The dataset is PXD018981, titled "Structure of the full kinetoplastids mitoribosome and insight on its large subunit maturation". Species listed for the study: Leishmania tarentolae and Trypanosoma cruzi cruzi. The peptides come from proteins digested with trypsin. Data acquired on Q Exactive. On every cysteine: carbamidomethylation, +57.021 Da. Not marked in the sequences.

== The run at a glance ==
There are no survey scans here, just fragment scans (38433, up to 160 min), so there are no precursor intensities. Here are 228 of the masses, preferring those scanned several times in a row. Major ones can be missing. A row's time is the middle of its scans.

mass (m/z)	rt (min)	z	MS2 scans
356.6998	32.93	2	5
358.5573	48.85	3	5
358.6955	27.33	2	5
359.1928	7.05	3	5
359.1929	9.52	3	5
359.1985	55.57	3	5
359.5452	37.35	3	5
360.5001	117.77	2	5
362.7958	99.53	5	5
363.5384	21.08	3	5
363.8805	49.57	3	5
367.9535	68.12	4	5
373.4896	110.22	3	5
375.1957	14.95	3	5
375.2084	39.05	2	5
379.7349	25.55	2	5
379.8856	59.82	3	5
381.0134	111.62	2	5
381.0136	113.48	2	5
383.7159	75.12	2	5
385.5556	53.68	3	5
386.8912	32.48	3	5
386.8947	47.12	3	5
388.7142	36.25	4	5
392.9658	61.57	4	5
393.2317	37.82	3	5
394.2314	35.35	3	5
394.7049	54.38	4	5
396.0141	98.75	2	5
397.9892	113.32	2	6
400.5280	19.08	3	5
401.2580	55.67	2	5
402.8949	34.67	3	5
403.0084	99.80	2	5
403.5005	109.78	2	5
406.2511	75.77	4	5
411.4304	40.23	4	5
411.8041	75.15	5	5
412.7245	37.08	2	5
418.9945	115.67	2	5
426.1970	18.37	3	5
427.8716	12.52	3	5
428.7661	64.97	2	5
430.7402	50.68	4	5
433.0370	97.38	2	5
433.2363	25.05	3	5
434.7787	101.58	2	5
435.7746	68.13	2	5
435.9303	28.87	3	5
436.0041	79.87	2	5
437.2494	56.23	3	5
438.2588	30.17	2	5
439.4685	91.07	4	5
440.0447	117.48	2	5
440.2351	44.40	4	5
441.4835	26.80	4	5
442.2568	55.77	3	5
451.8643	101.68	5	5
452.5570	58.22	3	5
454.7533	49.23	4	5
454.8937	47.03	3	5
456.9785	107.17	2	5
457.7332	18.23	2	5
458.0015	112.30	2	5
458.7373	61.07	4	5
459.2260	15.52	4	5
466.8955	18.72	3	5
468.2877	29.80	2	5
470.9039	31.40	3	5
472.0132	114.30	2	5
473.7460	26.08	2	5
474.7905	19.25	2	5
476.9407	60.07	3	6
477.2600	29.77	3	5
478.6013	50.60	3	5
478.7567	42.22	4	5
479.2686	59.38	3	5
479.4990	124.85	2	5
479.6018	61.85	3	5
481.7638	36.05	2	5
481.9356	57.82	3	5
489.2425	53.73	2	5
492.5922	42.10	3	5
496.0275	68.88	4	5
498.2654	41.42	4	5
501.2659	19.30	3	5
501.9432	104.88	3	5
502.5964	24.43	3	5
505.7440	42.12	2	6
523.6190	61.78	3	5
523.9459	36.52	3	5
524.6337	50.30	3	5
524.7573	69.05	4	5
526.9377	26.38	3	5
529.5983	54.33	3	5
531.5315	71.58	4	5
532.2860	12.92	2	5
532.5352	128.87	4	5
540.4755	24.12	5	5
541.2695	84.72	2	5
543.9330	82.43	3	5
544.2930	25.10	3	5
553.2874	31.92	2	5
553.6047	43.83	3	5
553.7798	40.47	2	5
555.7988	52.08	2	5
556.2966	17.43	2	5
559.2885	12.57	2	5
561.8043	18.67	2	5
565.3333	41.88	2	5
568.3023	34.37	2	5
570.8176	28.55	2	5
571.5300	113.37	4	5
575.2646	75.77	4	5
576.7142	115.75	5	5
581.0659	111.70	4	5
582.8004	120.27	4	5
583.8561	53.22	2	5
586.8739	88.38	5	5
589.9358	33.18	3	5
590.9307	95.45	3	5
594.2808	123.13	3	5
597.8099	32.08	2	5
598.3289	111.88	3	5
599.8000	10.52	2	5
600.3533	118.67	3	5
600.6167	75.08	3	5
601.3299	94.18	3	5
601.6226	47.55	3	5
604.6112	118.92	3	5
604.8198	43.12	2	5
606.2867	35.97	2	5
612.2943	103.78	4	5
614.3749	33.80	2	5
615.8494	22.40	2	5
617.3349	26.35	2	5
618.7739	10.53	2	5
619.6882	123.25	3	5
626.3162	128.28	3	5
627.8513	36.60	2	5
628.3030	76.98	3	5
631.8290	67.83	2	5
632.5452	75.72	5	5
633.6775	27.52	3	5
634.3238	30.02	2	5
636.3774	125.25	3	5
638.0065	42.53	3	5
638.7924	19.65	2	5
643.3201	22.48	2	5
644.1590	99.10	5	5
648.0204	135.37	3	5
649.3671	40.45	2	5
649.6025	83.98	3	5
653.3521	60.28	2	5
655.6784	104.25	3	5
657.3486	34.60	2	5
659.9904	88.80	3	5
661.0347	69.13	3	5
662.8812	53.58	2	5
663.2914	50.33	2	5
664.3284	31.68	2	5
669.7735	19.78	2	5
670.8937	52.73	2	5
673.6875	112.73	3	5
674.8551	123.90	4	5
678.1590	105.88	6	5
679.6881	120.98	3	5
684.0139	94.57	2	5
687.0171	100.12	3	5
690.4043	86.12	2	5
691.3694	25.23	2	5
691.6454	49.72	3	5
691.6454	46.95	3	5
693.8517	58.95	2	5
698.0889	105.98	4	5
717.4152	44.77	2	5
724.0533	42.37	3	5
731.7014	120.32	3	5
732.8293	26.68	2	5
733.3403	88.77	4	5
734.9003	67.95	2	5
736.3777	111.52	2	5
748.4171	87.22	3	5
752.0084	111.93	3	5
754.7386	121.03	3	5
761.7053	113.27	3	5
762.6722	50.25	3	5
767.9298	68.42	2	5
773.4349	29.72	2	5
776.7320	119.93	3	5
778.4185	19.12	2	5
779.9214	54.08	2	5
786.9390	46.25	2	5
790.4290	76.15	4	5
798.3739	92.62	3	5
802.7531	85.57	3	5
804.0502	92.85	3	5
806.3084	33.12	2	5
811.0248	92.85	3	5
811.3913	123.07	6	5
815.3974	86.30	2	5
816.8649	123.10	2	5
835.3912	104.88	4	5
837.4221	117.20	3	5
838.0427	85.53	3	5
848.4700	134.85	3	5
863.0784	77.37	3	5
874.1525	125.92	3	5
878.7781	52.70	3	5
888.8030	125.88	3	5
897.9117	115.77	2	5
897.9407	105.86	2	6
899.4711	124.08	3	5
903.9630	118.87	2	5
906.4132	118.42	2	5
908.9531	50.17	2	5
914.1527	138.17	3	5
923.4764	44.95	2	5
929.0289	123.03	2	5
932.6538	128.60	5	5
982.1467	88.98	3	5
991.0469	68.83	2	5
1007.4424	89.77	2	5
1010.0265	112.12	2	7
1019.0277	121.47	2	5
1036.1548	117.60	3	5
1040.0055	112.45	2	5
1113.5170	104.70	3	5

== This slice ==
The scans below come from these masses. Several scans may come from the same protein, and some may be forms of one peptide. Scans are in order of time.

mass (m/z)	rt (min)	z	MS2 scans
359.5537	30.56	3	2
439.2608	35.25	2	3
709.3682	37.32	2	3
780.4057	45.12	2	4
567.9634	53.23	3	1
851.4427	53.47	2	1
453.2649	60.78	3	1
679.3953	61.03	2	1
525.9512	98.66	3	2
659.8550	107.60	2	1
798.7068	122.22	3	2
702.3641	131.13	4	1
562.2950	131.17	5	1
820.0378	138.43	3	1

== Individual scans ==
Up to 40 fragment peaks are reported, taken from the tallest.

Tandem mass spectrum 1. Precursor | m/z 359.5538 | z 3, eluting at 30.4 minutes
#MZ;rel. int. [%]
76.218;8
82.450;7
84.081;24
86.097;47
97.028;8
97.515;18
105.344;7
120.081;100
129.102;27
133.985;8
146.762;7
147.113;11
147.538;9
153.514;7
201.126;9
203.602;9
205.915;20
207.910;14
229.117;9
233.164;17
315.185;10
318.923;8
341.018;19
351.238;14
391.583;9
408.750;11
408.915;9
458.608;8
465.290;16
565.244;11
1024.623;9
Best candidate: FIDAVKGKAK
How sure: 90%
Also possible: none
Source protein: Uncharacterized protein (C3747_33g219, A0A2V2X438, Trypanosoma cruzi)
What each peak is: imm. K-NH3 (84.081) | imm. L/I (86.097) | imm. F (120.081) | y1-H2O (129.102) | y1 (147.113) | y2-NH3 (201.126) | ID internal (229.117) | a2 (233.164) | y7^2 (351.238) | y8^2 (408.750) | y9^2 (465.290)

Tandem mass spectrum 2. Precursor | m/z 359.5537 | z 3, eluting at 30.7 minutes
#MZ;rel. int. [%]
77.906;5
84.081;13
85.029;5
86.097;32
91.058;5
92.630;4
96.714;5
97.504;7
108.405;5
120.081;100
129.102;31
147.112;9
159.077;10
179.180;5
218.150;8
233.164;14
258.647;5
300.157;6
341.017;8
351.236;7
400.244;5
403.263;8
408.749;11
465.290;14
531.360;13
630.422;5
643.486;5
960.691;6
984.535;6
The same precursor as scan 1 and at about the same time. The peaks in common include scan 1's y1, y7^2, y8^2 and y9^2.
Best candidate: FIDAVKGKAK
How sure: 99%
Also possible: none
Source protein: Uncharacterized protein (C3747_33g219, A0A2V2X438, Trypanosoma cruzi)
What each peak is: imm. K-NH3 (84.081) | imm. L/I (86.097) | imm. F (120.081) | y1-H2O (129.102) | y1 (147.112) | y2 (218.150) | a2 (233.164) | IDA internal (300.157) | y7^2 (351.236) | y4 (403.263) | y8^2 (408.749) | y9^2 (465.290) | y5 (531.360) | y6 (630.422)

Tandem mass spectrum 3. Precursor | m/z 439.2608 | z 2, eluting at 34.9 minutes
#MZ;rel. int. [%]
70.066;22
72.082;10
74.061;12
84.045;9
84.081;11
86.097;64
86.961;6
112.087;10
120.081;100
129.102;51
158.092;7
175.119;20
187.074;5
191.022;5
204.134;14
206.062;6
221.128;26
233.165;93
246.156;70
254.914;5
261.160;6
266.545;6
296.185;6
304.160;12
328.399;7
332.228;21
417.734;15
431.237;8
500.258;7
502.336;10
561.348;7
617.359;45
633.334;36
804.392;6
Best candidate: FIDAVKGK
How sure: 90%
Also possible: none
Source protein: Uncharacterized protein (C3747_33g219, A0A2V2X438, Trypanosoma cruzi)
What each peak is: imm. V (72.082) | imm. K-NH3 (84.081) | imm. L/I (86.097) | imm. F (120.081) | y1-H2O (129.102) | y2 (204.134) | a2 (233.165) | b2 (261.160) | y3 (332.228) | y5 (502.336) | y6 (617.359)

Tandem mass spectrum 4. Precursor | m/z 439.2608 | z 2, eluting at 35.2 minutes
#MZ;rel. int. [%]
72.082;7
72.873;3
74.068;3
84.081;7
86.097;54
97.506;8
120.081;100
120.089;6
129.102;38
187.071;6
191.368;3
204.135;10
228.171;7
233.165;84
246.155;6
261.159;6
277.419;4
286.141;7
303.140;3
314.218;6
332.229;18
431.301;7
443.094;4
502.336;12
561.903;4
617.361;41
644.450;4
Same precursor as scan 3 and at about the same time. The peaks in common include that scan's b2, y2, y3, y5 and y6.
Best candidate: FIDAVKGK
How sure: 99%
Also possible: none
Source protein: Uncharacterized protein (C3747_33g219, A0A2V2X438, Trypanosoma cruzi)
What each peak is: imm. V (72.082) | imm. K-NH3 (84.081) | imm. L/I (86.097) | imm. F (120.081) | y1-H2O (129.102) | DA internal (187.071) | y2 (204.135) | VK internal (228.171) | a2 (233.165) | b2 (261.159) | DAV internal (286.141) | y3-H2O (314.218) | y3 (332.229) | y4 (431.301) | y5 (502.336) | y6 (617.361)

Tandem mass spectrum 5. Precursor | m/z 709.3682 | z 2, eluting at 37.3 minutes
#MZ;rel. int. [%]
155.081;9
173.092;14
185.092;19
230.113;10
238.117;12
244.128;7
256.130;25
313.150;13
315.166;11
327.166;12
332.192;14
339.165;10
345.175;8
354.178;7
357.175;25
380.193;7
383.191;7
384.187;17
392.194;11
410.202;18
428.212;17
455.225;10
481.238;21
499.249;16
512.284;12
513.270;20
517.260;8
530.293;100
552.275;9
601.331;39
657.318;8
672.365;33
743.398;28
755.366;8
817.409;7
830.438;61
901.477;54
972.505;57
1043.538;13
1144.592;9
Best candidate: ATTTAAASAAAPTNAK
How sure: 99%
Also possible: none
Source protein: Uncharacterized protein (C3747_33g219, A0A2V2X438, Trypanosoma cruzi)
What each peak is: b2-H2O (155.081) | b2 (173.092) | AAS internal (230.113) | TAA internal (244.128) | b3-H2O (256.130) | PTN internal (313.150) | y3-NH3 (315.166) | y3 (332.192) | TTAA internal (345.175) | b4-H2O (357.175) | APTN internal (384.187) | b5-H2O (428.212) | b6-H2O (499.249) | y5-H2O (512.284) | y5-NH3 (513.270) | b6 (517.260) | y5 (530.293) | y6 (601.331) | b8-H2O (657.318) | y7 (672.365) | y8 (743.398) | b10 (817.409) | y9 (830.438) | y10 (901.477) | y11 (972.505) | y12 (1043.538) | y13 (1144.592)

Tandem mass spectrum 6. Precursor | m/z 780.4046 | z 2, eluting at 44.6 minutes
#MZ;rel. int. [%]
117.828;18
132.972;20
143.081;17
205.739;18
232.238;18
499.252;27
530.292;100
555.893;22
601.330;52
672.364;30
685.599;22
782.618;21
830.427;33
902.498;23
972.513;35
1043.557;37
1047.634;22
Against scan 5, the neutral mass is about 142.07 Da heavier. Shared peaks include that scan's y5, y6, y7, y9, y11 and y12.
Best candidate: AAATTTAAASAAAPTNAK
How sure: 90%
Also possible: none
Source protein: Uncharacterized protein (C3747_33g219, A0A2V2X438, Trypanosoma cruzi)
What each peak is: b2 (143.081) | b6-H2O (499.252) | y5 (530.292) | y6 (601.330) | y7 (672.364) | y9 (830.427) | y11 (972.513) | y12 (1043.557)

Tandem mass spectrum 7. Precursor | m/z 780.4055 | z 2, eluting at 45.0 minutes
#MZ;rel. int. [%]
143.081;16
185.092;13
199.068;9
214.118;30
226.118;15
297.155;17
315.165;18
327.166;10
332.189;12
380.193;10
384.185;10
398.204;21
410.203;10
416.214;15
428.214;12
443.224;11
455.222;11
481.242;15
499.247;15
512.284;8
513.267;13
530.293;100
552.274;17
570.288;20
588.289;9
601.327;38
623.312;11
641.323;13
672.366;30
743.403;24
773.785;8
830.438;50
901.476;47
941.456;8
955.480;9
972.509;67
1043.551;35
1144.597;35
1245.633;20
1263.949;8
Same precursor as scan 6 and at about the same time. Shared peaks include scan 6's b2, y5, y6, y7, y9, y11 and y12.
Best candidate: AAATTTAAASAAAPTNAK
How sure: 99%
Also possible: none
Source protein: Uncharacterized protein (C3747_33g219, A0A2V2X438, Trypanosoma cruzi)
What each peak is: b2 (143.081) | b3 (214.118) | b4-H2O (297.155) | b4 (315.165) | y3 (332.189) | APTN internal (384.185) | b5-H2O (398.204) | b5 (416.214) | b6-H2O (499.247) | y5-H2O (512.284) | y5-NH3 (513.267) | y5 (530.293) | b7-H2O (570.288) | b7 (588.289) | y6 (601.327) | b8-H2O (641.323) | y7 (672.366) | y8 (743.403) | y9 (830.438) | y10 (901.476) | b12-H2O (941.456) | y11-NH3 (955.480) | y11 (972.509) | y12 (1043.551) | y13 (1144.597) | y14 (1245.633)

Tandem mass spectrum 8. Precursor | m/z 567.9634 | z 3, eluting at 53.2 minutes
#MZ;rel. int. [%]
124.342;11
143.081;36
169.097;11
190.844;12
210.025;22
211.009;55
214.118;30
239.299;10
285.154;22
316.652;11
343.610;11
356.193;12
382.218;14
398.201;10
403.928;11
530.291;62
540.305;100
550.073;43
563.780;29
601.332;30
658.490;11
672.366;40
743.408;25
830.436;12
Against scan 7, the neutral mass is about 142.07 Da heavier. Shared peaks include scan 7's b2, b3, y5, y6, y7, y8 and y9.
Best candidate: AAAAATTTAAASAAAPTNAK
How sure: 90%
Also possible: none
Source protein: Uncharacterized protein (C3747_33g219, A0A2V2X438, Trypanosoma cruzi)
What each peak is: b2 (143.081) | AP internal (169.097) | b3 (214.118) | b4 (285.154) | b5 (356.193) | y5 (530.291) | y6 (601.332) | y7 (672.366) | y8 (743.408) | y9 (830.436)

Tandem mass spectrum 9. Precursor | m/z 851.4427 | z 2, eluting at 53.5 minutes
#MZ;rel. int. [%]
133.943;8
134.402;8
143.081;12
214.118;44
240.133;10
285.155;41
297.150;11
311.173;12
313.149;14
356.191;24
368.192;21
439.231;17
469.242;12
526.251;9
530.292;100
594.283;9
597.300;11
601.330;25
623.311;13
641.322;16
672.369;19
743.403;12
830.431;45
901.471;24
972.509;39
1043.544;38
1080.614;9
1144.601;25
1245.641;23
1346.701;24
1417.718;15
The same neutral mass as scan 8, at another charge and at about the same time. The peaks in common include scan 8's b3, b4, b5, y5, y6, y7, y8 and y9.
Best candidate: AAAAATTTAAASAAAPTNAK
How sure: 99%
Also possible: none
Source protein: Uncharacterized protein (C3747_33g219, A0A2V2X438, Trypanosoma cruzi)
What each peak is: b2 (143.081) | b3 (214.118) | AAP internal (240.133) | b4 (285.155) | AAAP internal (311.173) | PTN internal (313.149) | b5 (356.191) | b6-H2O (439.231) | y5 (530.292) | y6 (601.330) | b8-H2O (641.322) | y7 (672.369) | y8 (743.403) | y9 (830.431) | y10 (901.471) | y11 (972.509) | y12 (1043.544) | y13 (1144.601) | y14 (1245.641) | y16 (1417.718)

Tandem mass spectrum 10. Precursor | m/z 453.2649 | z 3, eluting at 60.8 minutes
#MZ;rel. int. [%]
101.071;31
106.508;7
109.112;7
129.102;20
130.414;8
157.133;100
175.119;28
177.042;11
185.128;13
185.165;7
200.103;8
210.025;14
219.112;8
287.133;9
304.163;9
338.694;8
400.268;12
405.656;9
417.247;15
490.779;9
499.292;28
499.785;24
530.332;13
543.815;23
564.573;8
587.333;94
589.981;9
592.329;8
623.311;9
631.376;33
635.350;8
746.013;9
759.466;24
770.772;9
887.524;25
Best candidate: ALSAQQKTLLER
How sure: 99%
Also possible: none
Source protein: Uncharacterized protein (C3747_33g219, A0A2V2X438, Trypanosoma cruzi)
What each peak is: imm. Q (101.071) | a2 (157.133) | y1 (175.119) | b2 (185.128) | AQ internal (200.103) | y2-NH3 (287.133) | y2 (304.163) | y3 (417.247) | y8-H2O^2 (499.292) | y8-NH3^2 (499.785) | y4 (530.332) | y9^2 (543.815) | y10^2 (587.333) | b11^2 (592.329) | y5 (631.376) | y11-NH3^2 (635.350) | y6 (759.466) | y7 (887.524)

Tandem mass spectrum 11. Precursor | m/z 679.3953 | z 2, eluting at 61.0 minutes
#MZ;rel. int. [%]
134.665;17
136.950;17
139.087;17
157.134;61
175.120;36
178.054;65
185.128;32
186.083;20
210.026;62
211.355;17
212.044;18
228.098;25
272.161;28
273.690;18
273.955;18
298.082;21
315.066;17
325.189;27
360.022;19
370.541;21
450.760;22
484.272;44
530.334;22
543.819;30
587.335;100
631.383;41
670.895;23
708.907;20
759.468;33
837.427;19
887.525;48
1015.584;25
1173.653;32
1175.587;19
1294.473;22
Same neutral mass as scan 10, at another charge and at about the same time. Recurring here: scan 10's b2, y1, y4, y5, y6, y7, y9^2 and y10^2.
Best candidate: ALSAQQKTLLER
How sure: 99%
Also possible: none
Source protein: Uncharacterized protein (C3747_33g219, A0A2V2X438, Trypanosoma cruzi)
What each peak is: a2 (157.134) | y1 (175.120) | b2 (185.128) | b3 (272.161) | b4-H2O (325.189) | y4 (530.334) | y9^2 (543.819) | y10^2 (587.335) | y5 (631.383) | y6 (759.468) | y7 (887.525) | y8 (1015.584) | y10 (1173.653)

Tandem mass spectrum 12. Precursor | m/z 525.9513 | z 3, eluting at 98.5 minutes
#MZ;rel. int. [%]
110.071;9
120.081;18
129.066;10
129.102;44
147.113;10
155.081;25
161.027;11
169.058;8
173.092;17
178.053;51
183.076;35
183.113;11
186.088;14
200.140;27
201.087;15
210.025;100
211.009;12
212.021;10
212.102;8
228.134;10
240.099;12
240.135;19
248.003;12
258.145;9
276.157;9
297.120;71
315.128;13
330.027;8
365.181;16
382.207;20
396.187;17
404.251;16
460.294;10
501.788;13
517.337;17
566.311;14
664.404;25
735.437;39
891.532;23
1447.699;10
Best candidate: EANIEQGVAFLKEK
How sure: 99%
Also possible: none
Source protein: Uncharacterized protein (C3747_33g219, A0A2V2X438, Trypanosoma cruzi)
What each peak is: imm. F (120.081) | y1-H2O (129.102) | y1 (147.113) | a2 (173.092) | b2-H2O (183.076) | AN internal (186.088) | NI-CO internal (200.140) | b2 (201.087) | NI internal (228.134) | y2-H2O (258.145) | y2 (276.157) | b3-H2O (297.120) | b3 (315.128) | y3 (404.251) | AFLK internal (460.294) | y9-NH3^2 (501.788) | y4 (517.337) | y10-NH3^2 (566.311) | y5 (664.404) | y6 (735.437) | y8 (891.532)

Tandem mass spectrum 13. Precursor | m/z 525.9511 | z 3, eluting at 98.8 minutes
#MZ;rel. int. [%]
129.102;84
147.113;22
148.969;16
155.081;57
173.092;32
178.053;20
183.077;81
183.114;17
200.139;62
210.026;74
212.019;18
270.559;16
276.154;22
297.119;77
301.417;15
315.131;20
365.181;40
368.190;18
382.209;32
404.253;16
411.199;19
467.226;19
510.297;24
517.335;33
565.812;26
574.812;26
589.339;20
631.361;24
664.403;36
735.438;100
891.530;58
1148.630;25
The same precursor as scan 12 and at about the same time. Recurring here: scan 12's b3, y1, y2, y3, y4, y5, y6 and y8.
Best candidate: EANIEQGVAFLKEK
How sure: 99%
Also possible: none
Source protein: Uncharacterized protein (C3747_33g219, A0A2V2X438, Trypanosoma cruzi)
What each peak is: y1-H2O (129.102) | y1 (147.113) | a2 (173.092) | b2-H2O (183.077) | y2 (276.154) | b3-H2O (297.119) | b3 (315.131) | y3 (404.253) | y9^2 (510.297) | y4 (517.335) | y10-H2O^2 (565.812) | y11^2 (631.361) | y5 (664.403) | y6 (735.438) | y8 (891.530) | y10 (1148.630)

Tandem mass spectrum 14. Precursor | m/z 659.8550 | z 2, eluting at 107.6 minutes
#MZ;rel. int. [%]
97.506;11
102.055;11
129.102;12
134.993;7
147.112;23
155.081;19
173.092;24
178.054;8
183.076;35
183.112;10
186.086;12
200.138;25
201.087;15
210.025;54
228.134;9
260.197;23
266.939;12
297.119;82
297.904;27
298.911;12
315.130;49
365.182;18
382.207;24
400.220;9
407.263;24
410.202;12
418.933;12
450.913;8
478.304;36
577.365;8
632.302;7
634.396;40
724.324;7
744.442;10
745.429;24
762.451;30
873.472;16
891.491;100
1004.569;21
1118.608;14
Against scan 13, the neutral mass is about 257.14 Da lighter. The peaks in common include scan 13's b3 and y1. Shifted by that mass: scan 13's y4 to 260.197 (y2 here), y5 to 407.263 (y3 here), y6 to 478.304 (y4 here), y8 to 634.396 (y6 here), y10 to 891.491 (y8 here).
Best candidate: EANIEQGVAFLK
How sure: 99%
Also possible: none
Source protein: Uncharacterized protein (C3747_33g219, A0A2V2X438, Trypanosoma cruzi)
What each peak is: a1 (102.055) | y1-H2O (129.102) | y1 (147.112) | a2 (173.092) | b2-H2O (183.076) | AN internal (186.086) | NI-CO internal (200.138) | b2 (201.087) | NI internal (228.134) | y2 (260.197) | b3-H2O (297.119) | b3 (315.130) | y3 (407.263) | b4-H2O (410.202) | y4 (478.304) | y5 (577.365) | y6 (634.396) | b7-H2O (724.324) | y7-NH3 (745.429) | y7 (762.451) | y8-H2O (873.472) | y8 (891.491) | y9 (1004.569) | y10 (1118.608)

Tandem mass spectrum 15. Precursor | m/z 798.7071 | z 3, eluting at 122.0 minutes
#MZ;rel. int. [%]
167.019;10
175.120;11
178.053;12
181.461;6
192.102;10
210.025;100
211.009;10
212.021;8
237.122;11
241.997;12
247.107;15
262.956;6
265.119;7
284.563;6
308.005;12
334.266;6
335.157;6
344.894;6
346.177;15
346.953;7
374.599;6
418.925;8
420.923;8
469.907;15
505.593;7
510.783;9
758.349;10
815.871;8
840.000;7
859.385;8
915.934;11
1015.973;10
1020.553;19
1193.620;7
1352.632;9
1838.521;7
Best candidate: YTVAELSDYCGDGPAHLDALAR
How sure: 90%
Also possible: none
Source protein: Uncharacterized protein (C3747_33g219, A0A2V2X438, Trypanosoma cruzi)
What each peak is: y1 (175.120) | a2 (237.122) | b2-H2O (247.107) | b2 (265.119) | b3-H2O (346.177) | y10^2 (510.783) | y14^2 (758.349) | y15^2 (815.871) | y16^2 (859.385) | y17^2 (915.934) | y19^2 (1015.973) | y10 (1020.553) | y13 (1352.632)

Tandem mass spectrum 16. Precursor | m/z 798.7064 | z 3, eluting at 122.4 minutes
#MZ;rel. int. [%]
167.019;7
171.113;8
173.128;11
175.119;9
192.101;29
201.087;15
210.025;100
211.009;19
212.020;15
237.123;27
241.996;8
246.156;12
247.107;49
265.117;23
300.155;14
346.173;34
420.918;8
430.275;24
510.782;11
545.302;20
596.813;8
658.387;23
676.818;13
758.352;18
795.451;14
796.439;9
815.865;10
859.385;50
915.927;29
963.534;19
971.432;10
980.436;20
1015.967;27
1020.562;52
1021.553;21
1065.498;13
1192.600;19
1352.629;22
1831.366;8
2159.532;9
The same precursor as scan 15 and at about the same time. Shared peaks include that scan's y10, y10^2, y13, y14^2, y15^2, y16^2, y17^2 and y19^2.
Best candidate: YTVAELSDYCGDGPAHLDALAR
How sure: 99%
Also possible: none
Source protein: Uncharacterized protein (C3747_33g219, A0A2V2X438, Trypanosoma cruzi)
What each peak is: VA internal (171.113) | y1 (175.119) | AE internal (201.087) | a2 (237.123) | y2 (246.156) | b2-H2O (247.107) | b2 (265.117) | VAE internal (300.155) | b3-H2O (346.173) | y4 (430.275) | y10^2 (510.782) | y5 (545.302) | y12^2 (596.813) | y6 (658.387) | y13^2 (676.818) | y14^2 (758.352) | y7 (795.451) | y15^2 (815.865) | y16^2 (859.385) | y17^2 (915.927) | y9 (963.534) | y18-H2O^2 (971.432) | y18^2 (980.436) | y19^2 (1015.967) | y10 (1020.562) | y20^2 (1065.498) | y12 (1192.600) | y13 (1352.629)

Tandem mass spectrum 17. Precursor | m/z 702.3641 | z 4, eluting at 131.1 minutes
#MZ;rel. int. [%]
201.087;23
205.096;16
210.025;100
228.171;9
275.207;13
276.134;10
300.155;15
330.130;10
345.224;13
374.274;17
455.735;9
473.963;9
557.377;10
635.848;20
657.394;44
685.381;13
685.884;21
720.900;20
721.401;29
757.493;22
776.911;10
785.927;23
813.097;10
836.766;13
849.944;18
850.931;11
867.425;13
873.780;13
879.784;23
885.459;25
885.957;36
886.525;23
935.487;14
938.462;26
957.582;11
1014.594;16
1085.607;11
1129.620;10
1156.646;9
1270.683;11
Best candidate: GIEAFEKYVAEEAVNANWKPADVKK
How sure: 99%
Also possible: none
Source protein: Uncharacterized protein (C3747_33g219, A0A2V2X438, Trypanosoma cruzi)
What each peak is: y2 (275.207) | b3 (300.155) | AEE internal (330.130) | y3 (374.274) | y11^2 (635.848) | y6 (657.394) | y12^2 (685.381) | y12^2 isotope (685.884) | y13^2 (720.900) | y13^2 isotope (721.401) | y14-NH3^2 (776.911) | y15^2 (849.944) | y16^2 (885.459) | y16^2 isotope (885.957) | b8 (938.462) | y9 (1085.607) | y10 (1156.646) | y11 (1270.683)

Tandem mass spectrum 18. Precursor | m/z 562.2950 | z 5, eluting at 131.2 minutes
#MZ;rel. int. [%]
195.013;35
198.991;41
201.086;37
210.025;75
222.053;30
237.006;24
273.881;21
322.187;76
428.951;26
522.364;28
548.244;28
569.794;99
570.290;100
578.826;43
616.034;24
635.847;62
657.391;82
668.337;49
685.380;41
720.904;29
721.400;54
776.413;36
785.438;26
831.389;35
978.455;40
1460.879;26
Best candidate: GIEAFEKYVAEEAVNANWKPADVKK via the M+1 peak
How sure: 90%
Also possible: none
Source protein: Uncharacterized protein (C3747_33g219, A0A2V2X438, Trypanosoma cruzi)
What each peak is: y10^2 (578.826) | y11^2 (635.847) | y6 (657.391) | y12^2 (685.380) | y13^2 (720.904) | y13^2 isotope (721.400) | y14-H2O^2 (776.413)

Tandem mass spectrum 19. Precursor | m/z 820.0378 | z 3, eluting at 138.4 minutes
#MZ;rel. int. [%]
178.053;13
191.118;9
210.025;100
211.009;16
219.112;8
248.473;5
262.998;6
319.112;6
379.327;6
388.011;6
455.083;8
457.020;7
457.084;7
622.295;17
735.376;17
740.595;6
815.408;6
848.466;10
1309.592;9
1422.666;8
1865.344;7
Best candidate: unidentified

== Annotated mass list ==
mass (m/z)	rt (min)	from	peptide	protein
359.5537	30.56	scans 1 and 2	FIDAVKGKAK	Uncharacterized protein (A0A2V2X438)
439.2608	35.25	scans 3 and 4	FIDAVKGK	Uncharacterized protein (A0A2V2X438)
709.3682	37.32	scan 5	ATTTAAASAAAPTNAK	Uncharacterized protein (A0A2V2X438)
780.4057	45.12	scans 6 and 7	AAATTTAAASAAAPTNAK	Uncharacterized protein (A0A2V2X438)
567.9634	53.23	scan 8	AAAAATTTAAASAAAPTNAK	Uncharacterized protein (A0A2V2X438)
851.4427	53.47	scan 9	AAAAATTTAAASAAAPTNAK	Uncharacterized protein (A0A2V2X438)
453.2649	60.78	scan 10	ALSAQQKTLLER	Uncharacterized protein (A0A2V2X438)
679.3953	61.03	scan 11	ALSAQQKTLLER	Uncharacterized protein (A0A2V2X438)
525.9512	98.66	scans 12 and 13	EANIEQGVAFLKEK	Uncharacterized protein (A0A2V2X438)
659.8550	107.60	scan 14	EANIEQGVAFLK	Uncharacterized protein (A0A2V2X438)
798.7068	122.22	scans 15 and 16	YTVAELSDYCGDGPAHLDALAR	Uncharacterized protein (A0A2V2X438)
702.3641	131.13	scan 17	GIEAFEKYVAEEAVNANWKPADVKK	Uncharacterized protein (A0A2V2X438)
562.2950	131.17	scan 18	GIEAFEKYVAEEAVNANWKPADVKK via the M+1 peak	Uncharacterized protein (A0A2V2X438)
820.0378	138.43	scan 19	unassigned	-

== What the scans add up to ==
- Scans 1, 2, 3, 4, 5, 6, 7, 8, 9, 10, 11, 12, 13, 14, 15, 16, 17 and 18: 10 peptides of Uncharacterized protein (C3747_33g219, A0A2V2X438, Trypanosoma cruzi). These scans cover residues 10-29, 72-83 and 93-163 of its 163 residues.